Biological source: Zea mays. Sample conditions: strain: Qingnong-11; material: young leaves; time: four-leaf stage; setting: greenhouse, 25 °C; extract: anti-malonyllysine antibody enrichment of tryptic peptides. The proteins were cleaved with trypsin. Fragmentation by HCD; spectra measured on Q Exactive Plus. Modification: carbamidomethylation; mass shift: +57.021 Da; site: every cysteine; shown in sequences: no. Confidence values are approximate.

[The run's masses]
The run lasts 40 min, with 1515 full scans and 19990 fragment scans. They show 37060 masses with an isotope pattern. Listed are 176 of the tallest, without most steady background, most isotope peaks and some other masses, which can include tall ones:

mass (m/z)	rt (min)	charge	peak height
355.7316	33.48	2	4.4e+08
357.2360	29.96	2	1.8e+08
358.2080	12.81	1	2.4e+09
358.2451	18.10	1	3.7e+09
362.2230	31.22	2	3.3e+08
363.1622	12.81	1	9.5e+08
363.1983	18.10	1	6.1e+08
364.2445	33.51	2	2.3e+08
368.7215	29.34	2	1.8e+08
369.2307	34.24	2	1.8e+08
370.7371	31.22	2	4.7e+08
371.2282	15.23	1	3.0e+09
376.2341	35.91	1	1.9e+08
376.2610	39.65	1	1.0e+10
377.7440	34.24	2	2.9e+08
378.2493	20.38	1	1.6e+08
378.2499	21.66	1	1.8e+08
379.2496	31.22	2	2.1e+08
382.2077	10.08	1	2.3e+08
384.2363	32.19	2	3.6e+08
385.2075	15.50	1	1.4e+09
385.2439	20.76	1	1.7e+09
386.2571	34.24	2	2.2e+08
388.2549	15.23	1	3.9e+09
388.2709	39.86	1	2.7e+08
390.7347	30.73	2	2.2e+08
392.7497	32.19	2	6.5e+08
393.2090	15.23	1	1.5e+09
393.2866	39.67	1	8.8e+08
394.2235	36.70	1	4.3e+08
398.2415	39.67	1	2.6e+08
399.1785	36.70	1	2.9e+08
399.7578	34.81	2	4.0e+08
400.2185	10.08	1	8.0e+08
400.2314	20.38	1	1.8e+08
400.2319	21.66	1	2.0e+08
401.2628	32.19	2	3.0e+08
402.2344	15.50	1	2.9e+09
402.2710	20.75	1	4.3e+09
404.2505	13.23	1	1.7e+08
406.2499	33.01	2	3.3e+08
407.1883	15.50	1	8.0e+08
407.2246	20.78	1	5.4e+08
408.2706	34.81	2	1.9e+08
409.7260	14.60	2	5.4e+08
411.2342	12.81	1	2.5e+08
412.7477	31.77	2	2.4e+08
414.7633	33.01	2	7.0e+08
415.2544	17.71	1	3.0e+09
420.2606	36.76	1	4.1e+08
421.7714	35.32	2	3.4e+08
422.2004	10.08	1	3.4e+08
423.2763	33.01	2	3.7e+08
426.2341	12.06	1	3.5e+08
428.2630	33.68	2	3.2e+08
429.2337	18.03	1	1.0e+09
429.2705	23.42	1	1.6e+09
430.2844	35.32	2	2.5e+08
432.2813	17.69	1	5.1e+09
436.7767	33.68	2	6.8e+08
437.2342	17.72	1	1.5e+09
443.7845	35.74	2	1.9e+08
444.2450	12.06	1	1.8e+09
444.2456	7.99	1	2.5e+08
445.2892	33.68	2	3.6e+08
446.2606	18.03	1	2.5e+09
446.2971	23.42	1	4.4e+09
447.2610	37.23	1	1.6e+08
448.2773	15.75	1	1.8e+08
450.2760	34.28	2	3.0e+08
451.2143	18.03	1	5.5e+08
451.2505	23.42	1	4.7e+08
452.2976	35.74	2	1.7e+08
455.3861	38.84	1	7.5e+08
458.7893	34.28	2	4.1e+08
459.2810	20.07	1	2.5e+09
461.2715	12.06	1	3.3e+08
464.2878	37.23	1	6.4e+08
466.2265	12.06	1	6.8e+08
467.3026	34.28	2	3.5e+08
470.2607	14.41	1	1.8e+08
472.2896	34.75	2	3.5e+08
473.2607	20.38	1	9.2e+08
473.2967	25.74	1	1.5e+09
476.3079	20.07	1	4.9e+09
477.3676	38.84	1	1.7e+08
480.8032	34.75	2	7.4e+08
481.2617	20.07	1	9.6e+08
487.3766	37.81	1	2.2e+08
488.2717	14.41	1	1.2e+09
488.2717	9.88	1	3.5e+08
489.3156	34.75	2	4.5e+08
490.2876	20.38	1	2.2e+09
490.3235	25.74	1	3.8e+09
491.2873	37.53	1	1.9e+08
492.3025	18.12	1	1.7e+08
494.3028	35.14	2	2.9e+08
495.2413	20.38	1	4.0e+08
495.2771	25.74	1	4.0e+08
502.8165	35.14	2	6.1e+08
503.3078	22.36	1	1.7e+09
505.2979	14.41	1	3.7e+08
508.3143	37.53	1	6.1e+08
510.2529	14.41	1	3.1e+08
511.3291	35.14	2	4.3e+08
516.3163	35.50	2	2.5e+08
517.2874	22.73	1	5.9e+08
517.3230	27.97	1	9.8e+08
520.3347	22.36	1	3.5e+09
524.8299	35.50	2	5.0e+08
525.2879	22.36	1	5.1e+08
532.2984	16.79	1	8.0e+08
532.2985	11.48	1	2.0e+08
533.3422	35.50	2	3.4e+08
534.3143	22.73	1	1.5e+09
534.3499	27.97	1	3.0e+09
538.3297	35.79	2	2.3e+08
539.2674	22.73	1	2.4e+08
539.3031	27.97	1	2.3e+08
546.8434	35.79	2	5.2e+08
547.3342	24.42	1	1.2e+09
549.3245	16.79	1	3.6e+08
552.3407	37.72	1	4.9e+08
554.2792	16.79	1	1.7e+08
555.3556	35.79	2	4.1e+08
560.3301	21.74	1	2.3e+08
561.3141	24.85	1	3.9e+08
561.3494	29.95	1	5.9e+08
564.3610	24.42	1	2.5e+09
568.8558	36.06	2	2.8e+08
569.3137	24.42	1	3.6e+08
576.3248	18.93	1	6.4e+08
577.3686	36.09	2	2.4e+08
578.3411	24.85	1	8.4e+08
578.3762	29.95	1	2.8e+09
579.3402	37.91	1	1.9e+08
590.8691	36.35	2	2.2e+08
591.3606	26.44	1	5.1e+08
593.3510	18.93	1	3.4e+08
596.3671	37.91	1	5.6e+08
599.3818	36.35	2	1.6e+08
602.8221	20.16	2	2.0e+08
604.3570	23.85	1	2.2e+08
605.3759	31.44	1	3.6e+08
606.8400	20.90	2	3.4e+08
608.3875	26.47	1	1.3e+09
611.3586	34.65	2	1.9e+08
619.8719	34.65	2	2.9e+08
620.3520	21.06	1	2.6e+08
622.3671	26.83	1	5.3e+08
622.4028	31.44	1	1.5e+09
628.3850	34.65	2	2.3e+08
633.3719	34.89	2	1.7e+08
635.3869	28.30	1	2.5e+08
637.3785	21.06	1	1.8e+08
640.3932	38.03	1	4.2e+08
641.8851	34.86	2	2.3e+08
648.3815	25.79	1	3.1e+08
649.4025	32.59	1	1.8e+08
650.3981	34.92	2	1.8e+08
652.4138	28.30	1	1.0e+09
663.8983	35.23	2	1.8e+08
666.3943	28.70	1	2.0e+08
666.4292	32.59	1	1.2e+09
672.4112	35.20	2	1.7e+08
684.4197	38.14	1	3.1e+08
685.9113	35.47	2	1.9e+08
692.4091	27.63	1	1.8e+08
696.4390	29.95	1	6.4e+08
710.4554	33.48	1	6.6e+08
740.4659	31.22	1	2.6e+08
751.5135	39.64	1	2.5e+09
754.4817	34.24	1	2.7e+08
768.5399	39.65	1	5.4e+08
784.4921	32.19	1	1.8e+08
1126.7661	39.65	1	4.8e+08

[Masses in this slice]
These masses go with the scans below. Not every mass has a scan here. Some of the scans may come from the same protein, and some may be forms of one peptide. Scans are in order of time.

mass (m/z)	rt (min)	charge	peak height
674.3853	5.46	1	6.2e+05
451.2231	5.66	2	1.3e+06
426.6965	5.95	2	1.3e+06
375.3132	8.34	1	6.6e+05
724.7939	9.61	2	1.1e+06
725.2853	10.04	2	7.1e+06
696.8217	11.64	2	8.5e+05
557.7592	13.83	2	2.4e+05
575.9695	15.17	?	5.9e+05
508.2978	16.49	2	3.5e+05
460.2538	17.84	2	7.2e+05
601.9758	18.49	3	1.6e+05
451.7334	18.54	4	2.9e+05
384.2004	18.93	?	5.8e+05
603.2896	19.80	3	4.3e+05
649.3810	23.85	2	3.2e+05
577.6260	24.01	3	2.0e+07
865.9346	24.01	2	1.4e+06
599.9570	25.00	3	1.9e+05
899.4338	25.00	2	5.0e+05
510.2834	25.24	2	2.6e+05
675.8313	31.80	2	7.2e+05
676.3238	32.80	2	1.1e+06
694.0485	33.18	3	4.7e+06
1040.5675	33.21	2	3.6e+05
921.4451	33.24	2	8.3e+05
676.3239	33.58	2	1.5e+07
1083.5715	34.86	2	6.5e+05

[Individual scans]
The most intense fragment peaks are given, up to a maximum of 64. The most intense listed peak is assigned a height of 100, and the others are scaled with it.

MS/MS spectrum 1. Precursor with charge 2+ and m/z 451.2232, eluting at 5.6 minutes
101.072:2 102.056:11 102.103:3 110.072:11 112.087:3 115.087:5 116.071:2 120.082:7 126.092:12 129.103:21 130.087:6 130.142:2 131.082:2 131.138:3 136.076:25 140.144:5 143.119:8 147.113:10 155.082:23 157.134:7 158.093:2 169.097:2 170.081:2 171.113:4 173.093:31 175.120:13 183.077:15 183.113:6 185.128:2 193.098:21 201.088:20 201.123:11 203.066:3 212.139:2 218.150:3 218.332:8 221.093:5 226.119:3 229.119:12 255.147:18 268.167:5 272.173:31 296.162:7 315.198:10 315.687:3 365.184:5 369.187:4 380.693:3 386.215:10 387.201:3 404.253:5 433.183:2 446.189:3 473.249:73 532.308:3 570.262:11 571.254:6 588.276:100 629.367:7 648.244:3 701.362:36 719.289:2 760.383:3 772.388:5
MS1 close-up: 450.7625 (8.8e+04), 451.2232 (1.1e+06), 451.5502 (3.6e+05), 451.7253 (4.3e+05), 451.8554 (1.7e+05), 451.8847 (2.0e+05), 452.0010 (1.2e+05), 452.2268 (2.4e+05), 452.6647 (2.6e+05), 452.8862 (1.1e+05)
Best hit: EALDSNPR [almost certain]
Fragment annotation:
175.120: y1+
272.173: y2+
386.215: y3+
473.249: y4+
588.276: y5+
701.362: y6+
201.088: b2+
158.093: y1-NH3+
255.147: y2-NH3+
369.187: y3-NH3+
570.262: y5-H2O+
571.254: y5-NH3+
183.077: b2-H2O+
296.162: b3-H2O+
102.056: a1+
173.093: a2+
157.134: AL-CO internal
185.128: AL internal
201.123: LD-CO internal
203.066: DS internal
229.119: LD internal
112.087: imm R-NH3

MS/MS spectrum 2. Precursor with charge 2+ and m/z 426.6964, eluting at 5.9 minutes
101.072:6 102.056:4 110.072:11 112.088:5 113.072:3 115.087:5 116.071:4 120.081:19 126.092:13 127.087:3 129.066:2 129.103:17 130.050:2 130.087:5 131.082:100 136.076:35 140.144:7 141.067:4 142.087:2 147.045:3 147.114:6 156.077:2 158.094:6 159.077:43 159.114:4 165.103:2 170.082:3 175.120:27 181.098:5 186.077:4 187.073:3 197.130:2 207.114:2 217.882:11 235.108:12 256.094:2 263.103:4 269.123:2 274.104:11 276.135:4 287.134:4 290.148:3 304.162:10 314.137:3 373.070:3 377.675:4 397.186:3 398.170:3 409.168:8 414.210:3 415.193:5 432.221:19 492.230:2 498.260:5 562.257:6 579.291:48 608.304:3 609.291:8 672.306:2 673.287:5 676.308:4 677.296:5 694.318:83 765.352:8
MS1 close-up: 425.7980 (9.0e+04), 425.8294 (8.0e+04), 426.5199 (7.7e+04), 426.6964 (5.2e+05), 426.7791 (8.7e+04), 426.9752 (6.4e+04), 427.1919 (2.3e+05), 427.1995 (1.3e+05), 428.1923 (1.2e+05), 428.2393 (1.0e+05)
Best hit: SADFQER [almost certain]
Fragment annotation:
175.120: y1+
304.162: y2+
432.221: y3+
579.291: y4+
290.148: y4++
694.318: y5+
765.352: y6+
159.077: b2+
274.104: b3+
158.094: y1-NH3+
287.134: y2-NH3+
414.210: y3-H2O+
415.193: y3-NH3+
676.308: y5-H2O+
677.296: y5-NH3+
141.067: b2-H2O+
256.094: b3-H2O+
131.082: a2+
187.073: AD internal
235.108: DF-CO internal
263.103: DF internal
276.135: FQ internal
101.072: imm Q
102.056: imm E
112.088: imm R-NH3
120.081: imm F

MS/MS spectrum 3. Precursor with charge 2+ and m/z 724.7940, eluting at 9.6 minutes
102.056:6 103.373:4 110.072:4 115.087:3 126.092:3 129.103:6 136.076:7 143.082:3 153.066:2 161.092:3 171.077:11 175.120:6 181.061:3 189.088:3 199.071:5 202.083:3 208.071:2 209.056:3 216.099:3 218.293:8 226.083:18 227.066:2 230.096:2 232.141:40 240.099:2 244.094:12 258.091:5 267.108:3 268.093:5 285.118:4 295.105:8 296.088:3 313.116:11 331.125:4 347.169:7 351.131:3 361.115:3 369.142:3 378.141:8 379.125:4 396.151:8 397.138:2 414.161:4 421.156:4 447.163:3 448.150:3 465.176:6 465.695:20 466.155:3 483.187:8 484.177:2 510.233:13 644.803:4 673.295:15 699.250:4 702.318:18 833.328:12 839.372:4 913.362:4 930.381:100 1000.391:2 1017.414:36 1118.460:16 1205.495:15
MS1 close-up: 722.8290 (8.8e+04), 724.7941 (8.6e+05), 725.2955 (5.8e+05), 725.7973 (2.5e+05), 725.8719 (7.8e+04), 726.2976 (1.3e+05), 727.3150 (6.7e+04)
Best hit: ENSTSPCYYDGR [almost certain]
Fragment annotation:
175.120: y1+
232.141: y2+
347.169: y3+
510.233: y4+
673.295: y5+
833.328: y6+
930.381: y7+
465.695: y7++
1017.414: y8+
1118.460: y9+
1205.495: y10+
244.094: b2+
331.125: b3+
913.362: y7-NH3+
1000.391: y8-NH3+
226.083: b2-H2O+
227.066: b2-NH3+
313.116: b3-H2O+
414.161: b4-H2O+
102.056: a1+
216.099: a2+
161.092: ST-CO internal
171.077: ST-H2O internal
189.088: ST internal
202.083: NS internal
230.096: PC-CO internal
258.091: PC internal
421.156: PCY internal
699.250: PCYYD internal
136.076: imm Y

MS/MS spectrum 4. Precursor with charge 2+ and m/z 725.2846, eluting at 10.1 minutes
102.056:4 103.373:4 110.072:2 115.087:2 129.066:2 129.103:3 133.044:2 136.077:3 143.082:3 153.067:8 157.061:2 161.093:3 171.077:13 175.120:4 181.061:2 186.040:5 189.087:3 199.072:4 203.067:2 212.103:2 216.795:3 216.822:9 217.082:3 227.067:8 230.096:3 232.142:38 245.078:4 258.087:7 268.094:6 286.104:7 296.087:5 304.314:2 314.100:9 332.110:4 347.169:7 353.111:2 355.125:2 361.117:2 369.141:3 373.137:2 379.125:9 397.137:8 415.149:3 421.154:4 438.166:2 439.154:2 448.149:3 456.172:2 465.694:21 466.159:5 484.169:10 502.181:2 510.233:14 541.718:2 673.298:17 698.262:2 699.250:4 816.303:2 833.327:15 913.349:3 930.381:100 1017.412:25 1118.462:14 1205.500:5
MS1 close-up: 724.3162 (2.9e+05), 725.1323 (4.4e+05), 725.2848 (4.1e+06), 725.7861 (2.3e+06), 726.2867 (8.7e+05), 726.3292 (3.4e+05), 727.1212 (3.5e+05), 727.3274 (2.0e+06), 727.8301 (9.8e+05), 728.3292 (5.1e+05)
Against scan 3, this peptide measures about 0.98 Da heavier. Recurring here: that scan's y4+, y5+, y6+, y7+, y7++, y8+, y9+ and y10+. Moved by the same mass: scan 3's b2+ to 245.078, b3+ to 332.110.
Best hit: EN[Deamidated]STSPCYYDGR [almost certain]
Fragment annotation:
175.120: y1+
232.142: y2+
347.169: y3+
510.233: y4+
673.298: y5+
833.327: y6+
930.381: y7+
465.694: y7++
1017.412: y8+
1118.462: y9+
1205.500: y10+
245.078: b2+
332.110: b3+
816.303: y6-NH3+
913.349: y7-NH3+
227.067: b2-H2O+
314.100: b3-H2O+
415.149: b4-H2O+
502.181: b5-H2O+
102.056: a1+
217.082: a2+
161.093: ST-CO internal
171.077: ST-H2O internal
189.087: ST internal
203.067: N[Deamidated]S internal
230.096: PC-CO internal
258.087: PC internal
421.154: PCY internal
699.250: PCYYD internal
133.044: imm C(cam)
136.077: imm Y

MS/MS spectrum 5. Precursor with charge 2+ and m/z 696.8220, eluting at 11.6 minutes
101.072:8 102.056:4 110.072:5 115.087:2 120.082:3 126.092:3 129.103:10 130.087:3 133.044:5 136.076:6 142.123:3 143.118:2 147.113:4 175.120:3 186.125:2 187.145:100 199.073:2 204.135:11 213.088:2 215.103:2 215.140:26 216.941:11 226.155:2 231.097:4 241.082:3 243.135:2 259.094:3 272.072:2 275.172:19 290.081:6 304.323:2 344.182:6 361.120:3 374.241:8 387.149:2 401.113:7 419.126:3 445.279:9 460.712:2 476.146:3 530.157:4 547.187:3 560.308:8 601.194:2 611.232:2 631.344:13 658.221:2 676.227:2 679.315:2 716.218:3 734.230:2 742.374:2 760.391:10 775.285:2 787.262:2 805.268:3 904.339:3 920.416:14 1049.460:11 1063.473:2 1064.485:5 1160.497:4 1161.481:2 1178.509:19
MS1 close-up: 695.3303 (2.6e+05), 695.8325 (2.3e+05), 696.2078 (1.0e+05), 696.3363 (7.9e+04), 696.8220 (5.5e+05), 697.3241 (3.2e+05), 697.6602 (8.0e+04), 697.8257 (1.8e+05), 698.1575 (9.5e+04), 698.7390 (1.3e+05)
Best hit: TIEECEADAVAGK [almost certain]
Fragment annotation:
147.113: y1+
204.135: y2+
275.172: y3+
374.241: y4+
445.279: y5+
560.308: y6+
631.344: y7+
760.391: y8+
920.416: y9+
460.712: y9++
1049.460: y10+
1178.509: y11+
215.140: b2+
344.182: b3+
129.103: y1-H2O+
130.087: y1-NH3+
186.125: y2-H2O+
742.374: y8-H2O+
1160.497: y11-H2O+
1161.481: y11-NH3+
187.145: a2+
231.097: EE-CO internal
241.082: EE-H2O internal
243.135: IE internal
259.094: EE internal
272.072: EC-H2O internal
290.081: EC internal
361.120: CEA internal
387.149: EADA internal
401.113: EEC-H2O internal
419.126: EEC internal
476.146: CEAD internal
102.056: imm E
133.044: imm C(cam)

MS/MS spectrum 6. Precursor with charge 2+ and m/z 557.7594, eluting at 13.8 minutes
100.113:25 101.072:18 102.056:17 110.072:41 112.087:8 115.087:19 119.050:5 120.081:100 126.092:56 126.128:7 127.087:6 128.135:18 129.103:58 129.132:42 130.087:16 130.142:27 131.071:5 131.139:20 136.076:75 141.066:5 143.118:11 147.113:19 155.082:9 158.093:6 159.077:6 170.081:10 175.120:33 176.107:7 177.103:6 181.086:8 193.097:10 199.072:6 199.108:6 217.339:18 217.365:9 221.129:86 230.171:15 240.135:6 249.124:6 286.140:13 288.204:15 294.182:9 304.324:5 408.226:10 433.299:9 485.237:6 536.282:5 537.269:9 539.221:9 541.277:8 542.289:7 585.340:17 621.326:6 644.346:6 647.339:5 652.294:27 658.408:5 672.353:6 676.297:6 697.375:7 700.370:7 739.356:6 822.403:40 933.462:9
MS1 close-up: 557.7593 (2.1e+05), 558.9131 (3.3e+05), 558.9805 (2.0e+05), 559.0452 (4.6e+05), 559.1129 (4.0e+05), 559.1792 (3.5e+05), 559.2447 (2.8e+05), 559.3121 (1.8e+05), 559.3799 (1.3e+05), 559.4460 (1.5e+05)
Best hit: TFK[Malonyl]DENFK [highly likely]
Fragment annotation:
147.113: y1+
294.182: y2+
408.226: y3+
537.269: y4+
652.294: y5+
249.124: b2+
129.103: y1-H2O+
130.087: y1-NH3+
221.129: a2+
102.056: imm E
120.081: imm F

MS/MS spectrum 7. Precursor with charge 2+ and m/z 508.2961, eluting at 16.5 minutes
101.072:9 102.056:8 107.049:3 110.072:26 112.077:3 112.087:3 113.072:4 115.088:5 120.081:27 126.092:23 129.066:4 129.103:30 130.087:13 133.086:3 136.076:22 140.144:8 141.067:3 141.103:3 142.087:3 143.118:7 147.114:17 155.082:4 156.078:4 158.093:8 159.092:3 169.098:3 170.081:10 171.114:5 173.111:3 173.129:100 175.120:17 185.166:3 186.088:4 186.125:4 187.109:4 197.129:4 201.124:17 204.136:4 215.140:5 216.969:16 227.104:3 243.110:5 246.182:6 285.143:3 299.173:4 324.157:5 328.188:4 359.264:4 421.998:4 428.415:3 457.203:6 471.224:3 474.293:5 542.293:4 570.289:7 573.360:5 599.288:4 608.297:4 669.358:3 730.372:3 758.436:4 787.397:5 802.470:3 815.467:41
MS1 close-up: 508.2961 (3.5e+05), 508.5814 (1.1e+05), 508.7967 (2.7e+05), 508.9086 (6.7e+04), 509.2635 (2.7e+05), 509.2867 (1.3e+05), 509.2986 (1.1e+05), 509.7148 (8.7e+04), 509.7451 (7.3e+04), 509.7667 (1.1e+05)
Best hit: SLGGQVDIVK [almost certain]
Fragment annotation:
147.114: y1+
246.182: y2+
359.264: y3+
474.293: y4+
573.360: y5+
758.436: y7+
815.467: y8+
201.124: b2+
542.293: b6+
129.103: y1-H2O+
130.087: y1-NH3+
173.129: a2+
243.110: GGQ internal
328.188: VDI internal
101.072: imm Q

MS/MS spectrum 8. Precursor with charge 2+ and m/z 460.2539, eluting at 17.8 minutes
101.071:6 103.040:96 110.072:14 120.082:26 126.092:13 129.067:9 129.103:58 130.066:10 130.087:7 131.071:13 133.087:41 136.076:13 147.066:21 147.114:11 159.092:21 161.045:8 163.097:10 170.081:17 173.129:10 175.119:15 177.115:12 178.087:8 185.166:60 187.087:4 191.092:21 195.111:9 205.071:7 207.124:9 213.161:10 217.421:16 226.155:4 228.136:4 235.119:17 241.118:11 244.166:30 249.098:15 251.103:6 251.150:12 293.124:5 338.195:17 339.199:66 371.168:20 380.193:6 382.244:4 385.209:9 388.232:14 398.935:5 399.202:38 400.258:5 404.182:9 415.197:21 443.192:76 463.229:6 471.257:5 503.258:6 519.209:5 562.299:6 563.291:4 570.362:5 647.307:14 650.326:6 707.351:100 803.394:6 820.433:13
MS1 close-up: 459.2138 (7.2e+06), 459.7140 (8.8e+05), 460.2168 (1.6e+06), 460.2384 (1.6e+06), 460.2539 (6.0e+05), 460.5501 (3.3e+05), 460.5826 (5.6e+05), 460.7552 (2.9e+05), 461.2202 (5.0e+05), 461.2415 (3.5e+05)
Best hit: VIGFDNVR [almost certain]
Fragment annotation:
175.119: y1+
388.232: y3+
503.258: y4+
650.326: y5+
707.351: y6+
820.433: y7+
213.161: b2+
185.166: a2+
120.082: imm F

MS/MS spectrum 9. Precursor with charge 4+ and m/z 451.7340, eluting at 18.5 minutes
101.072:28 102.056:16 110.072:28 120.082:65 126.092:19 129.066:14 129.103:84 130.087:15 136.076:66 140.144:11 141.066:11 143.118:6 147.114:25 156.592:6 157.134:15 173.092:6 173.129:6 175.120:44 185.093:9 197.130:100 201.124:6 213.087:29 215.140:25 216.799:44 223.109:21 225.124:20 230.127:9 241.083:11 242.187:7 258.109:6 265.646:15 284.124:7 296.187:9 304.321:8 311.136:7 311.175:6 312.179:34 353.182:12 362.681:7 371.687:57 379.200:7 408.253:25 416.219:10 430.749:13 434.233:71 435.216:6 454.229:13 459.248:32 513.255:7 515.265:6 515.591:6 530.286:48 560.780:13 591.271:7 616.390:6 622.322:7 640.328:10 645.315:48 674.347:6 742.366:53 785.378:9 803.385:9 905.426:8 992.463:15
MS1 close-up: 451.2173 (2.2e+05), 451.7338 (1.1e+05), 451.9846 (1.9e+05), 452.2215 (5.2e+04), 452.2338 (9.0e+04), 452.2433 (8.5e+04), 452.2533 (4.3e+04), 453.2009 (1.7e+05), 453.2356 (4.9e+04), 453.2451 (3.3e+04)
Best hit: ELQEAIKSYPDAFHR [almost certain]
Fragment annotation:
175.120: y1+
312.179: y2+
156.592: y2++
459.248: y3+
230.127: y3++
530.286: y4+
265.646: y4++
645.315: y5+
742.366: y6+
371.687: y6++
905.426: y7+
992.463: y8+
560.780: y9++
513.255: y4-NH3+
362.681: y6-H2O++
225.124: b2-H2O+
353.182: b3-H2O+
102.056: a1+
215.140: a2+
185.093: PD-CO internal
213.087: PD internal
242.187: IK internal
258.109: QE internal
284.124: PDA internal
379.200: KSY internal
101.072: imm Q
110.072: imm H
120.082: imm F
136.076: imm Y

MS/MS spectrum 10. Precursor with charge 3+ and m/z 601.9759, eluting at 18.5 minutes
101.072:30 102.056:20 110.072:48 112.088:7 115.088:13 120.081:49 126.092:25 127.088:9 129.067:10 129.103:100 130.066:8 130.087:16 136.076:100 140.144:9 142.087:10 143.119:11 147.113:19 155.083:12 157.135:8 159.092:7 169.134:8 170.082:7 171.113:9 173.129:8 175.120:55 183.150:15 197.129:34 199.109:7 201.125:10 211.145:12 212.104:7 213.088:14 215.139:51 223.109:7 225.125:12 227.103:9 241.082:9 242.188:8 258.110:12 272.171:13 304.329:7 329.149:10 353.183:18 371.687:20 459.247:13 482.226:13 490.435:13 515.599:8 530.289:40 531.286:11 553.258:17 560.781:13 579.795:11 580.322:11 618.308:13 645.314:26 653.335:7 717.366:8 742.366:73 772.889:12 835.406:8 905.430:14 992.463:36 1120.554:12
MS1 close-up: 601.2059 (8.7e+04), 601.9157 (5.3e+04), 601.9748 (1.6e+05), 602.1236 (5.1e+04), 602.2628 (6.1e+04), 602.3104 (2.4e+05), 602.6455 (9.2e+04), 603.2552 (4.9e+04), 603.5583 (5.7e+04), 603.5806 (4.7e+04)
Same neutral mass as scan 9, at another charge and at about the same time. Shared peaks include that scan's y3+, y4+, y5+, y6+, y6++, y7+, y8+ and y9++.
Best hit: ELQEAIKSYPDAFHR [almost certain]
Fragment annotation:
175.120: y1+
459.247: y3+
530.289: y4+
645.314: y5+
742.366: y6+
371.687: y6++
905.430: y7+
992.463: y8+
1120.554: y9+
560.781: y9++
717.366: y12++
772.889: y13-NH3++
225.125: b2-H2O+
353.183: b3-H2O+
482.226: b4-H2O+
553.258: b5-H2O+
102.056: a1+
215.139: a2+
213.088: PD internal
242.188: IK internal
258.110: QE internal
329.149: QEA internal
101.072: imm Q
110.072: imm H
112.088: imm R-NH3
120.081: imm F
136.076: imm Y
531.286: y4+ isotope

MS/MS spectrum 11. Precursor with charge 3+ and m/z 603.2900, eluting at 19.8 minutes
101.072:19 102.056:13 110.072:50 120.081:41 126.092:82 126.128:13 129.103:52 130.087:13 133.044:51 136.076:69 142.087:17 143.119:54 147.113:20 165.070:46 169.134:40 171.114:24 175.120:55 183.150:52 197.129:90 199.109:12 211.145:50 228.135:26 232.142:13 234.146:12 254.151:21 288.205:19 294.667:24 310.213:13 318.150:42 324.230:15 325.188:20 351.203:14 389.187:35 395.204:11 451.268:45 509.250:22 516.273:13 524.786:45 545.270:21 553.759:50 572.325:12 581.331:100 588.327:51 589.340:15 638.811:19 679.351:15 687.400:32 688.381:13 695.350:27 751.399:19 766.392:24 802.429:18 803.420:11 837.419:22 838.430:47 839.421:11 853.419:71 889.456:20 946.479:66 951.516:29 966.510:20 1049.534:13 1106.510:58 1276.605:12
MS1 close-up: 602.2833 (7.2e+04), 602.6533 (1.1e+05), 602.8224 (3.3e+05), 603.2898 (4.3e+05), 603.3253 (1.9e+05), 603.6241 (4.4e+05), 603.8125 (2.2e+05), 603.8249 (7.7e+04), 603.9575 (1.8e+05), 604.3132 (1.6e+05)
Best hit: M[Oxidation]K[Malonyl]AVGICGSDVHYLR [almost certain]
Fragment annotation:
175.120: y1+
288.205: y2+
451.268: y3+
588.327: y4+
294.667: y4++
687.400: y5+
802.429: y6+
889.456: y7+
946.479: y8+
1106.510: y9+
553.759: y9++
1276.605: y11+
638.811: y11++
228.135: AVG internal
110.072: imm H
133.044: imm C(cam)
136.076: imm Y
589.340: y4+ isotope
803.420: y6+ isotope

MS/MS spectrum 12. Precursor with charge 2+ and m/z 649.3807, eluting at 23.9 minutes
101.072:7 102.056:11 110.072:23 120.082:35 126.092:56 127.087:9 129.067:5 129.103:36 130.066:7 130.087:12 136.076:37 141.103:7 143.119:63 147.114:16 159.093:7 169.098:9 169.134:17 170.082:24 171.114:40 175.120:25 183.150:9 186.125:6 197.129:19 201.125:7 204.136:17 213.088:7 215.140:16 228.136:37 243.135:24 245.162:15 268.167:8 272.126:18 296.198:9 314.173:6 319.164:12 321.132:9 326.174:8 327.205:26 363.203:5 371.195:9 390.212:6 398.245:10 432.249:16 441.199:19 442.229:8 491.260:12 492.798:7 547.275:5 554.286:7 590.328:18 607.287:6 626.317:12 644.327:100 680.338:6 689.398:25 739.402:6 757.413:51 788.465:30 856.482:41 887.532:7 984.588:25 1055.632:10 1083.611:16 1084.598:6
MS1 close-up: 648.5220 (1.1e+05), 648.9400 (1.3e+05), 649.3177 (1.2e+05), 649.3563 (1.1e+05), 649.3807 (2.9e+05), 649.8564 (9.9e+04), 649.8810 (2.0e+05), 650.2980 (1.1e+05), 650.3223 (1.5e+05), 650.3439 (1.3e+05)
Best hit: LEAPVVVVTGASR [almost certain]
Fragment annotation:
175.120: y1+
390.212: y4+
491.260: y5+
590.328: y6+
689.398: y7+
788.465: y8+
887.532: y9+
984.588: y10+
492.798: y10++
1055.632: y11+
243.135: b2+
314.173: b3+
215.140: a2+
102.056: imm E

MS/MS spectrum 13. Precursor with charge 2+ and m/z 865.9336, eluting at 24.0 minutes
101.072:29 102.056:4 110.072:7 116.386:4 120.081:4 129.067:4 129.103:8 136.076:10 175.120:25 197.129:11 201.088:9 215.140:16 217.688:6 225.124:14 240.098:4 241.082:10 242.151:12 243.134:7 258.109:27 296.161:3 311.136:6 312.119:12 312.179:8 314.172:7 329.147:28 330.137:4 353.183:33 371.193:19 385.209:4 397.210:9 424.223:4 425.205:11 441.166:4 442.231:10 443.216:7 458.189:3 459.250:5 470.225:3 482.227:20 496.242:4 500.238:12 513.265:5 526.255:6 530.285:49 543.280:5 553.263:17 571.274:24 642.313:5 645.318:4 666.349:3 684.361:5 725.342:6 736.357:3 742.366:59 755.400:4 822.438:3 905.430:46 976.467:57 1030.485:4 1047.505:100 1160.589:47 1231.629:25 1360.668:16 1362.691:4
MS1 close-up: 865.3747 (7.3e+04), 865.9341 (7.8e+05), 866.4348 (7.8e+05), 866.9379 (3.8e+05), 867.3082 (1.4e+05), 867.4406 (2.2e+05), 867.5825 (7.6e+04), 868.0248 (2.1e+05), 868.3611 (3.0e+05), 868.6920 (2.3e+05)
Best hit: ELQEAIAAYPDAFHR [almost certain]
Fragment annotation:
175.120: y1+
312.179: y2+
459.250: y3+
530.285: y4+
645.318: y5+
742.366: y6+
905.430: y7+
976.467: y8+
1047.505: y9+
1160.589: y10+
1231.629: y11+
1360.668: y12+
243.134: b2+
371.193: b3+
500.238: b4+
571.274: b5+
684.361: b6+
755.400: b7+
725.342: y6-NH3+
1030.485: y9-NH3+
736.357: y13-NH3++
225.124: b2-H2O+
353.183: b3-H2O+
482.227: b4-H2O+
553.263: b5-H2O+
666.349: b6-H2O+
102.056: a1+
215.140: a2+
543.280: a5+
201.088: EA internal
240.098: QE-H2O internal
242.151: LQ internal
258.109: QE internal
296.161: EAI-H2O internal
311.136: QEA-H2O internal
314.172: EAI internal
329.147: QEA internal
385.209: EAIA internal
442.231: LQEA internal
101.072: imm Q
110.072: imm H
120.081: imm F
136.076: imm Y

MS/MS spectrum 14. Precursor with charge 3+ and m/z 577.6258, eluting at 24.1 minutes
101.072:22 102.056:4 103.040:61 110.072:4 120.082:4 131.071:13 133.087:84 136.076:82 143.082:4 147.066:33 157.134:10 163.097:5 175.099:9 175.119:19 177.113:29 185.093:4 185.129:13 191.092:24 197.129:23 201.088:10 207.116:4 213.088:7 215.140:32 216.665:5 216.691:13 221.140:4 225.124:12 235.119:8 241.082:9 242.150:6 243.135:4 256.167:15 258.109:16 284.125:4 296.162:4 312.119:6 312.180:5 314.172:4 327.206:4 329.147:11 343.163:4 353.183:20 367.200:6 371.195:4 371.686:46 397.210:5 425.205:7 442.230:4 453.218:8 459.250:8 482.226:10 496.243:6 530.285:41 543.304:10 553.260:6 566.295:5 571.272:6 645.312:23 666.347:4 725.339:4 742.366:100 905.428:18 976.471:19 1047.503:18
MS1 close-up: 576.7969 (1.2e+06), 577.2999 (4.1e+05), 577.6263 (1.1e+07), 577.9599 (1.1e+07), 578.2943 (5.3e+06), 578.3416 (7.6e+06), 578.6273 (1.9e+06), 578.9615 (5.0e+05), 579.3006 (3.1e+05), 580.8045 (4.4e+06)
The same neutral mass as scan 13, in a different charge state and at about the same time. The peaks in common include scan 13's y2+, y3+, y4+, y5+, y6+, y7+, y8+ and y9+.
Best hit: ELQEAIAAYPDAFHR [almost certain]
Fragment annotation:
175.119: y1+
312.180: y2+
459.250: y3+
530.285: y4+
645.312: y5+
742.366: y6+
371.686: y6++
905.428: y7+
453.218: y7++
976.471: y8+
1047.503: y9+
243.135: b2+
371.195: b3+
571.272: b5+
725.339: y6-NH3+
225.124: b2-H2O+
353.183: b3-H2O+
482.226: b4-H2O+
553.260: b5-H2O+
666.347: b6-H2O+
102.056: a1+
215.140: a2+
143.082: AA internal
157.134: AI-CO internal
185.093: PD-CO internal
185.129: AI internal
201.088: EA internal
213.088: PD internal
242.150: LQ internal
256.167: AIA internal
258.109: QE internal
284.125: PDA internal
296.162: EAI-H2O internal
314.172: EAI internal
327.206: AIAA internal
329.147: QEA internal
442.230: LQEA internal
101.072: imm Q
110.072: imm H
120.082: imm F
136.076: imm Y

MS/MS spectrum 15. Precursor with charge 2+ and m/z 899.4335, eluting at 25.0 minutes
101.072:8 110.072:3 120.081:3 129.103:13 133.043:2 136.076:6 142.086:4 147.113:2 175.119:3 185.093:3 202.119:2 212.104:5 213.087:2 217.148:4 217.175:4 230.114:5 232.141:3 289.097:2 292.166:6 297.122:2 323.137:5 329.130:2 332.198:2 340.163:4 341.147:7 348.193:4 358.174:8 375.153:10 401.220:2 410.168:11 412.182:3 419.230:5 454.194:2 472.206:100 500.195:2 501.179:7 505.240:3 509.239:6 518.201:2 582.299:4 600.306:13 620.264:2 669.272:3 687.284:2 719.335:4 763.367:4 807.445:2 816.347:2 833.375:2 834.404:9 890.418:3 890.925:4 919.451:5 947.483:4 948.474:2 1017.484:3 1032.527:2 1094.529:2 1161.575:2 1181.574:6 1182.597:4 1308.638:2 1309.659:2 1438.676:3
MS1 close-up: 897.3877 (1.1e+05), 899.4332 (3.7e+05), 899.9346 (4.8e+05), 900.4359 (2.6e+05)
Best hit: QTQCVSFIAYKPPGSD [almost certain]
Fragment annotation:
375.153: y4+
472.206: y5+
600.306: y6+
763.367: y7+
834.404: y8+
947.483: y9+
1181.574: y11+
230.114: b2+
358.174: b3+
518.201: b4+
454.194: y5-H2O+
582.299: y6-H2O+
212.104: b2-H2O+
213.087: b2-NH3+
340.163: b3-H2O+
341.147: b3-NH3+
500.195: b4-H2O+
501.179: b4-NH3+
687.284: b6-NH3+
833.375: b7-H2O+
1017.484: b9-H2O+
1308.638: b11-H2O+
1309.659: b11-NH3+
101.072: a1+
202.119: a2+
890.418: p-H2O++
890.925: p-NH3++
289.097: QC internal
292.166: YK internal
332.198: FIA internal
348.193: SFI internal
419.230: SFIA internal
120.081: imm F
133.043: imm C(cam)
136.076: imm Y
948.474: y9+ isotope
1182.597: y11+ isotope

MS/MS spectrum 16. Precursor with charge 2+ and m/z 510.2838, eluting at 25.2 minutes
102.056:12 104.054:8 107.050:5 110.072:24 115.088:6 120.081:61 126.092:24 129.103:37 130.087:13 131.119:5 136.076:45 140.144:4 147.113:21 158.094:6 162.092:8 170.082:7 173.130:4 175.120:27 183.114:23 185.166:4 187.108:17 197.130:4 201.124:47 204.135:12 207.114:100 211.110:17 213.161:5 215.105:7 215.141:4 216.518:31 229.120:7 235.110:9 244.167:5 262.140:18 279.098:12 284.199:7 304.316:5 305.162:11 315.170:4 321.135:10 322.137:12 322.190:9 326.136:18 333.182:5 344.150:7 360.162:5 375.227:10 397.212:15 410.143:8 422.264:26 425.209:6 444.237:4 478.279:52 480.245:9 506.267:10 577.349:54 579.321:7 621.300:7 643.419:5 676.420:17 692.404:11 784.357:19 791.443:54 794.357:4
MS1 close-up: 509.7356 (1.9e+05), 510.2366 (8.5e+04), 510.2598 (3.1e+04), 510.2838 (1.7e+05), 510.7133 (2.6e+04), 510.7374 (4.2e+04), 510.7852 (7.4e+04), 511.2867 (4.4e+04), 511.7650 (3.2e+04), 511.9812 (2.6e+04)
Best hit: EVDVVGVFR [almost certain]
Fragment annotation:
175.120: y1+
322.190: y2+
478.279: y4+
577.349: y5+
676.420: y6+
791.443: y7+
229.120: b2+
344.150: b3+
158.094: y1-NH3+
305.162: y2-NH3+
211.110: b2-H2O+
326.136: b3-H2O+
425.209: b4-H2O+
102.056: a1+
201.124: a2+
120.081: imm F

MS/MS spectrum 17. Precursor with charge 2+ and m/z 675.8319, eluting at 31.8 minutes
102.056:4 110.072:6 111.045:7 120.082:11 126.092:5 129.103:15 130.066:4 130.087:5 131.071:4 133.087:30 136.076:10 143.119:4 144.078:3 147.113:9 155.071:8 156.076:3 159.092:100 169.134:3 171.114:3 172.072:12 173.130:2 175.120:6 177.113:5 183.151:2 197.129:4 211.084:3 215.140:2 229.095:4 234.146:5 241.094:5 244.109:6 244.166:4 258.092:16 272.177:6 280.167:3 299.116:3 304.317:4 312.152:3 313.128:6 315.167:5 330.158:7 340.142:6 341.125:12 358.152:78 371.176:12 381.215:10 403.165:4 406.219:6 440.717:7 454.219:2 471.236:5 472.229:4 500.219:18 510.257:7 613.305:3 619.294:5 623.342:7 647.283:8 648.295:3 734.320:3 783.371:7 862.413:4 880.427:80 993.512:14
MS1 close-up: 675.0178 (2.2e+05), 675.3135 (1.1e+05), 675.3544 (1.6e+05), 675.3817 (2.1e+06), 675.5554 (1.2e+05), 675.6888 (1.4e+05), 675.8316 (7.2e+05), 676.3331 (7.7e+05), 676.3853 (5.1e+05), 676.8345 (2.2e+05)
Best hit: NGWIPCLEFSK [almost certain]
Fragment annotation:
147.113: y1+
234.146: y2+
381.215: y3+
510.257: y4+
623.342: y5+
783.371: y6+
880.427: y7+
440.717: y7++
993.512: y8+
172.072: b2+
358.152: b3+
471.236: b4+
129.103: y1-H2O+
130.087: y1-NH3+
862.413: y7-H2O+
340.142: b3-H2O+
341.125: b3-NH3+
144.078: a2+
330.158: a3+
244.109: GW internal
258.092: PC internal
371.176: IPC internal
403.165: CLE internal
500.219: PCLE internal
647.283: PCLEF internal
734.320: PCLEFS internal
102.056: imm E
120.082: imm F
159.092: imm W
648.295: PCLEF internal isotope

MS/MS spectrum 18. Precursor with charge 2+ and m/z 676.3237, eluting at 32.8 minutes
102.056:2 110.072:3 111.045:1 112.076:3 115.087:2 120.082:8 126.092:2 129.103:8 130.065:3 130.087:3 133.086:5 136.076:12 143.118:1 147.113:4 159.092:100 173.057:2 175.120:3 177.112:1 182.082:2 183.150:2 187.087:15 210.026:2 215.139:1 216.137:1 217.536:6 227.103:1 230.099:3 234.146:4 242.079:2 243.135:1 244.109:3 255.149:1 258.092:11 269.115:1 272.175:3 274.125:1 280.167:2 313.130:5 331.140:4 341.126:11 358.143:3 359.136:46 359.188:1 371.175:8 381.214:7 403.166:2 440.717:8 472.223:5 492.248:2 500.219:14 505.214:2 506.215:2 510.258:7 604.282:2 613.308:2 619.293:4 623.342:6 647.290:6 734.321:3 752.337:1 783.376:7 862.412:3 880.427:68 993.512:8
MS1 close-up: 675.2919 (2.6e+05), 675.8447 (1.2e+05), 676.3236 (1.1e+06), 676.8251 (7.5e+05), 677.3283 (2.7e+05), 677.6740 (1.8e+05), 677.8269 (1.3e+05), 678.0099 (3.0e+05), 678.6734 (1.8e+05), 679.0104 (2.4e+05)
Against scan 17, this peptide measures about 0.98 Da heavier. The peaks in common include that scan's y2+, y3+, y4+, y5+, y6+, y7+, y7++ and y8+. Moved by the same mass: scan 17's b2+ to 173.057, b3+ to 359.136, b4+ to 472.223.
Best hit: N[Deamidated]GWIPCLEFSK [almost certain]
Fragment annotation:
147.113: y1+
234.146: y2+
381.214: y3+
510.258: y4+
623.342: y5+
783.376: y6+
880.427: y7+
440.717: y7++
993.512: y8+
173.057: b2+
359.136: b3+
472.223: b4+
129.103: y1-H2O+
130.087: y1-NH3+
216.137: y2-H2O+
492.248: y4-H2O+
862.412: y7-H2O+
341.126: b3-H2O+
331.140: a3+
215.139: LE-CO internal
230.099: PC-CO internal
243.135: LE internal
244.109: GW internal
258.092: PC internal
274.125: CL internal
371.175: IPC internal
403.166: CLE internal
500.219: PCLE internal
647.290: PCLEF internal
734.321: PCLEFS internal
102.056: imm E
120.082: imm F
159.092: imm W

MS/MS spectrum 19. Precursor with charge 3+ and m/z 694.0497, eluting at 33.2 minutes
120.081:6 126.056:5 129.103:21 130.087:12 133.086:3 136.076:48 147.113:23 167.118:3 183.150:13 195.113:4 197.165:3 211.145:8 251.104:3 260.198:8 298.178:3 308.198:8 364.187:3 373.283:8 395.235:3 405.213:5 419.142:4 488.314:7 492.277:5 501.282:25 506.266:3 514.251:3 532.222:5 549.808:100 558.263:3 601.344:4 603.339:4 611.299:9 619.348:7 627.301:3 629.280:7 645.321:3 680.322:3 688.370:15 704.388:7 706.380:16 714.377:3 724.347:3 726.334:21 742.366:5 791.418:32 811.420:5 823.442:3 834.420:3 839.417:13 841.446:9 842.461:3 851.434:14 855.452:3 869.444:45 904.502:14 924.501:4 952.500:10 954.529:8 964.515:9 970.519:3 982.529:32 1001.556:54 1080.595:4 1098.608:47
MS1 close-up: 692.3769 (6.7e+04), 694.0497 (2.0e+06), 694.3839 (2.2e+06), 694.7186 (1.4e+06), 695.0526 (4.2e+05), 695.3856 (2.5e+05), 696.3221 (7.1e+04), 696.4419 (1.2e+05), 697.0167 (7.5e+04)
Best hit: KFETLSYLPPLSTDDLLK [almost certain]
Fragment annotation:
147.113: y1+
260.198: y2+
373.283: y3+
488.314: y4+
603.339: y5+
704.388: y6+
791.418: y7+
904.502: y8+
1001.556: y9+
501.282: y9++
1098.608: y10+
549.808: y10++
405.213: b3+
506.266: b4+
619.348: b5+
706.380: b6+
869.444: b7+
982.529: b8+
129.103: y1-H2O+
130.087: y1-NH3+
492.277: y9-H2O++
1080.595: y10-H2O+
851.434: b7-H2O+
964.515: b8-H2O+
841.446: a7+
954.529: a8+
688.370: p-NH3+++
167.118: PP-CO internal
183.150: LP-CO internal
195.113: PP internal
211.145: LP internal
251.104: SY internal
298.178: PLS internal
308.198: LPP internal
364.187: LSY internal
395.235: PPLS internal
419.142: STDD internal
514.251: PLSTD internal
611.299: PPLSTD internal
629.280: PLSTDD internal
120.081: imm F
136.076: imm Y
842.461: a7+ isotope

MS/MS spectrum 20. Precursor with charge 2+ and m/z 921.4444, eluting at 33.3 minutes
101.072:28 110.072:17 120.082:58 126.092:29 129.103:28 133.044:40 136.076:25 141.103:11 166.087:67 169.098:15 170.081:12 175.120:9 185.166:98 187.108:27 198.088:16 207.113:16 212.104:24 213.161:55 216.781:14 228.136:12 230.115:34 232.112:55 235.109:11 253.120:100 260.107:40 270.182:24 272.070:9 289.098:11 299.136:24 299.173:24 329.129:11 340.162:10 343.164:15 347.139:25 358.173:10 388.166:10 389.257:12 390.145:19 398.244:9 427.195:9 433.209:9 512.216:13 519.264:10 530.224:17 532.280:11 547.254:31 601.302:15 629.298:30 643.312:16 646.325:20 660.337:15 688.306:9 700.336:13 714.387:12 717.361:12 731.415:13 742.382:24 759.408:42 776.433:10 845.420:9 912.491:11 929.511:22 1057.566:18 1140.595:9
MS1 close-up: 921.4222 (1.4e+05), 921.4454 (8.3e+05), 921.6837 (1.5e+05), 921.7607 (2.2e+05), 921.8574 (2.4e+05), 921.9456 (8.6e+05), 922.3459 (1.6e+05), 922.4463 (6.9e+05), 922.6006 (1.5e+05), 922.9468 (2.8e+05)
Best hit: VIGFDNIK[Malonyl]QTQCVSF [highly likely]
Fragment annotation:
166.087: y1+
253.120: y2+
512.216: y4+
213.161: b2+
270.182: b3+
532.280: b5+
646.325: b6+
759.408: b7+
235.109: y2-H2O+
629.298: b6-NH3+
742.382: b7-NH3+
185.166: a2+
731.415: a7+
329.129: CVS-H2O internal
340.162: QTQ-H2O internal
343.164: DNI internal
347.139: CVS internal
358.173: QTQ internal
388.166: QCV internal
390.145: TQC internal
433.209: IGFD internal
101.072: imm Q
120.082: imm F
133.044: imm C(cam)

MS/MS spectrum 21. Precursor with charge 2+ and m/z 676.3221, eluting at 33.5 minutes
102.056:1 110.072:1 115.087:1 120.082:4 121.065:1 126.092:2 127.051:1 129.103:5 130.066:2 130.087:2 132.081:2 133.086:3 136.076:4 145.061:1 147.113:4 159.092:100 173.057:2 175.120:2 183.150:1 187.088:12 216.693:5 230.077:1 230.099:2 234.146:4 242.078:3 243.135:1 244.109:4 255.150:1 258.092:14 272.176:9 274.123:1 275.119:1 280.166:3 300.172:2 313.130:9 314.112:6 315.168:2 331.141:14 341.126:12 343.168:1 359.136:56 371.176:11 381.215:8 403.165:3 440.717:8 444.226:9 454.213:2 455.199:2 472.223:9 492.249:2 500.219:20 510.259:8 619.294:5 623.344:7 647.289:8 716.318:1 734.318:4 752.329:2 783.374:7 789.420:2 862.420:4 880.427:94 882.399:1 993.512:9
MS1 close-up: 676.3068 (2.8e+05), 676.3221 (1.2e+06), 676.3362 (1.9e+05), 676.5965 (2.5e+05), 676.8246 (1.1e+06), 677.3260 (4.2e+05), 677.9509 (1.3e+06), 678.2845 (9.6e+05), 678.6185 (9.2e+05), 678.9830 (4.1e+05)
The same precursor as scan 18. The peaks in common include scan 18's y2+, y3+, y4+, y5+, y6+, y7+, y7++ and y8+.
Best hit: N[Deamidated]GWIPCLEFSK [almost certain]
Fragment annotation:
147.113: y1+
234.146: y2+
381.215: y3+
510.259: y4+
623.344: y5+
783.374: y6+
880.427: y7+
440.717: y7++
993.512: y8+
173.057: b2+
359.136: b3+
472.223: b4+
129.103: y1-H2O+
130.087: y1-NH3+
492.249: y4-H2O+
862.420: y7-H2O+
341.126: b3-H2O+
454.213: b4-H2O+
455.199: b4-NH3+
145.061: a2+
331.141: a3+
444.226: a4+
230.099: PC-CO internal
243.135: LE internal
244.109: GW internal
258.092: PC internal
272.176: WI-CO internal
274.123: CL internal
300.172: WI internal
371.176: IPC internal
403.165: CLE internal
500.219: PCLE internal
647.289: PCLEF internal
734.318: PCLEFS internal
102.056: imm E
120.082: imm F
159.092: imm W

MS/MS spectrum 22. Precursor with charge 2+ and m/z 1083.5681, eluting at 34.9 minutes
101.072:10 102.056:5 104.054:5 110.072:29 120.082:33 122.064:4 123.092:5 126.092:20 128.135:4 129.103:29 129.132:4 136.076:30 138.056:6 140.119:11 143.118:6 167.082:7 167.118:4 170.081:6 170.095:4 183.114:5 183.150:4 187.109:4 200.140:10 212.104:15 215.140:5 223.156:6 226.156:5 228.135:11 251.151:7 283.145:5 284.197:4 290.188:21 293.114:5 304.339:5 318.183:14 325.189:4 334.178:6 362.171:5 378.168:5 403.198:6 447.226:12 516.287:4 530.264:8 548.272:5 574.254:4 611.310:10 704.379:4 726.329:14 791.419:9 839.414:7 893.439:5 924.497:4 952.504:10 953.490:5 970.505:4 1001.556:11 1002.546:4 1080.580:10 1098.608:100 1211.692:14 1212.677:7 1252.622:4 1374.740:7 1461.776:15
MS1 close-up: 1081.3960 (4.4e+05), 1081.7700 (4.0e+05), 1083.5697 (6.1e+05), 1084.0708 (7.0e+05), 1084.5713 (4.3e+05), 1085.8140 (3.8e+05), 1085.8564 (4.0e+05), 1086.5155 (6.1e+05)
Relative to scan 19, the neutral mass is about 85.99 Da heavier. The peaks in common include scan 19's y6+, y7+, y9+ and y10+.
Best hit: K[Malonyl]FETLSYLPPLSTDDLLK [highly likely]
Fragment annotation:
704.379: y6+
791.419: y7+
1001.556: y9+
1098.608: y10+
1211.692: y11+
1374.740: y12+
1461.776: y13+
362.171: b2+
129.103: y1-H2O+
1080.580: y10-H2O+
574.254: b4-H2O+
187.109: a1+
334.178: a2+
378.168: FET internal
611.310: PPLSTD internal
102.056: imm E
120.082: imm F
136.076: imm Y
1002.546: y9+ isotope
1212.677: y11+ isotope

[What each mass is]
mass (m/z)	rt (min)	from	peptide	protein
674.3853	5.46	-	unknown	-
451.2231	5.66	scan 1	EALDSNPR	Delta-aminolevulinic acid dehydratase (B6TPK4)
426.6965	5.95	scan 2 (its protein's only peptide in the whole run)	SADFQER	ndhJ (rests on one peptide)
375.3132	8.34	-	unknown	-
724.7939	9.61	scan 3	ENSTSPCYYDGR	RBCS
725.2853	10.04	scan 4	EN[Deamidated]STSPCYYDGR	RBCS
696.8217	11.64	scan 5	TIEECEADAVAGK	Delta-aminolevulinic acid dehydratase (B6TPK4)
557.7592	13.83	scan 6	TFK[Malonyl]DENFK	Peptidyl-prolyl cis-trans isomerase (A0A8J8Y626)
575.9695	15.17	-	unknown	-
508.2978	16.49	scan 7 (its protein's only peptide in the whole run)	SLGGQVDIVK	DVR (rests on one peptide)
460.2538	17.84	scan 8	VIGFDNVR	a variant or close relative of RBCS
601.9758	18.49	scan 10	ELQEAIKSYPDAFHR	RBCS
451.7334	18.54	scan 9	ELQEAIKSYPDAFHR	RBCS
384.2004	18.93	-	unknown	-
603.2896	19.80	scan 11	M[Oxidation]K[Malonyl]AVGICGSDVHYLR	SDH
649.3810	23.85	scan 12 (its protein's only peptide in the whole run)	LEAPVVVVTGASR	3-oxoacyl-[acyl-carrier-protein] reductase (A0A3L6G5G4) (rests on one peptide)
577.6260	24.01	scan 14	ELQEAIAAYPDAFHR	a variant or close relative of RBCS
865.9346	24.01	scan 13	ELQEAIAAYPDAFHR	a variant or close relative of RBCS
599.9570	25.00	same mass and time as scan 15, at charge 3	QTQCVSFIAYKPPGSD	RBCS
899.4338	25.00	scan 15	QTQCVSFIAYKPPGSD	RBCS
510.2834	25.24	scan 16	EVDVVGVFR	SDH
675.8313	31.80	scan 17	NGWIPCLEFSK	RBCS
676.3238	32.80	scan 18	N[Deamidated]GWIPCLEFSK	RBCS
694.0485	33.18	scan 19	KFETLSYLPPLSTDDLLK	RBCS
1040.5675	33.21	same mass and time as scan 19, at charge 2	KFETLSYLPPLSTDDLLK	RBCS
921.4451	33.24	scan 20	VIGFDNIK[Malonyl]QTQCVSF	RBCS
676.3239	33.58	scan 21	N[Deamidated]GWIPCLEFSK	RBCS
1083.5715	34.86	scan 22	K[Malonyl]FETLSYLPPLSTDDLLK	RBCS

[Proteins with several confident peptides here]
- Scans 1 and 5: 2 peptides of Delta-aminolevulinic acid dehydratase (B6TPK4). These scans cover residues 63-75 and 304-311 of its 426 residues.
- Scans 3, 4, 8, 9, 10, 13, 14, 15, 17, 18, 19, 20, 21 and 22: 8 peptides of Ribulose bisphosphate carboxylase small subunit, chloroplastic (RBCS, P05348) or of its close relatives.
- Scans 11 and 16: 2 peptides of Sorbitol dehydrogenase (SDH, A0A317Y8Z2). These scans cover residues 50-64 and 304-312 of its 366 residues.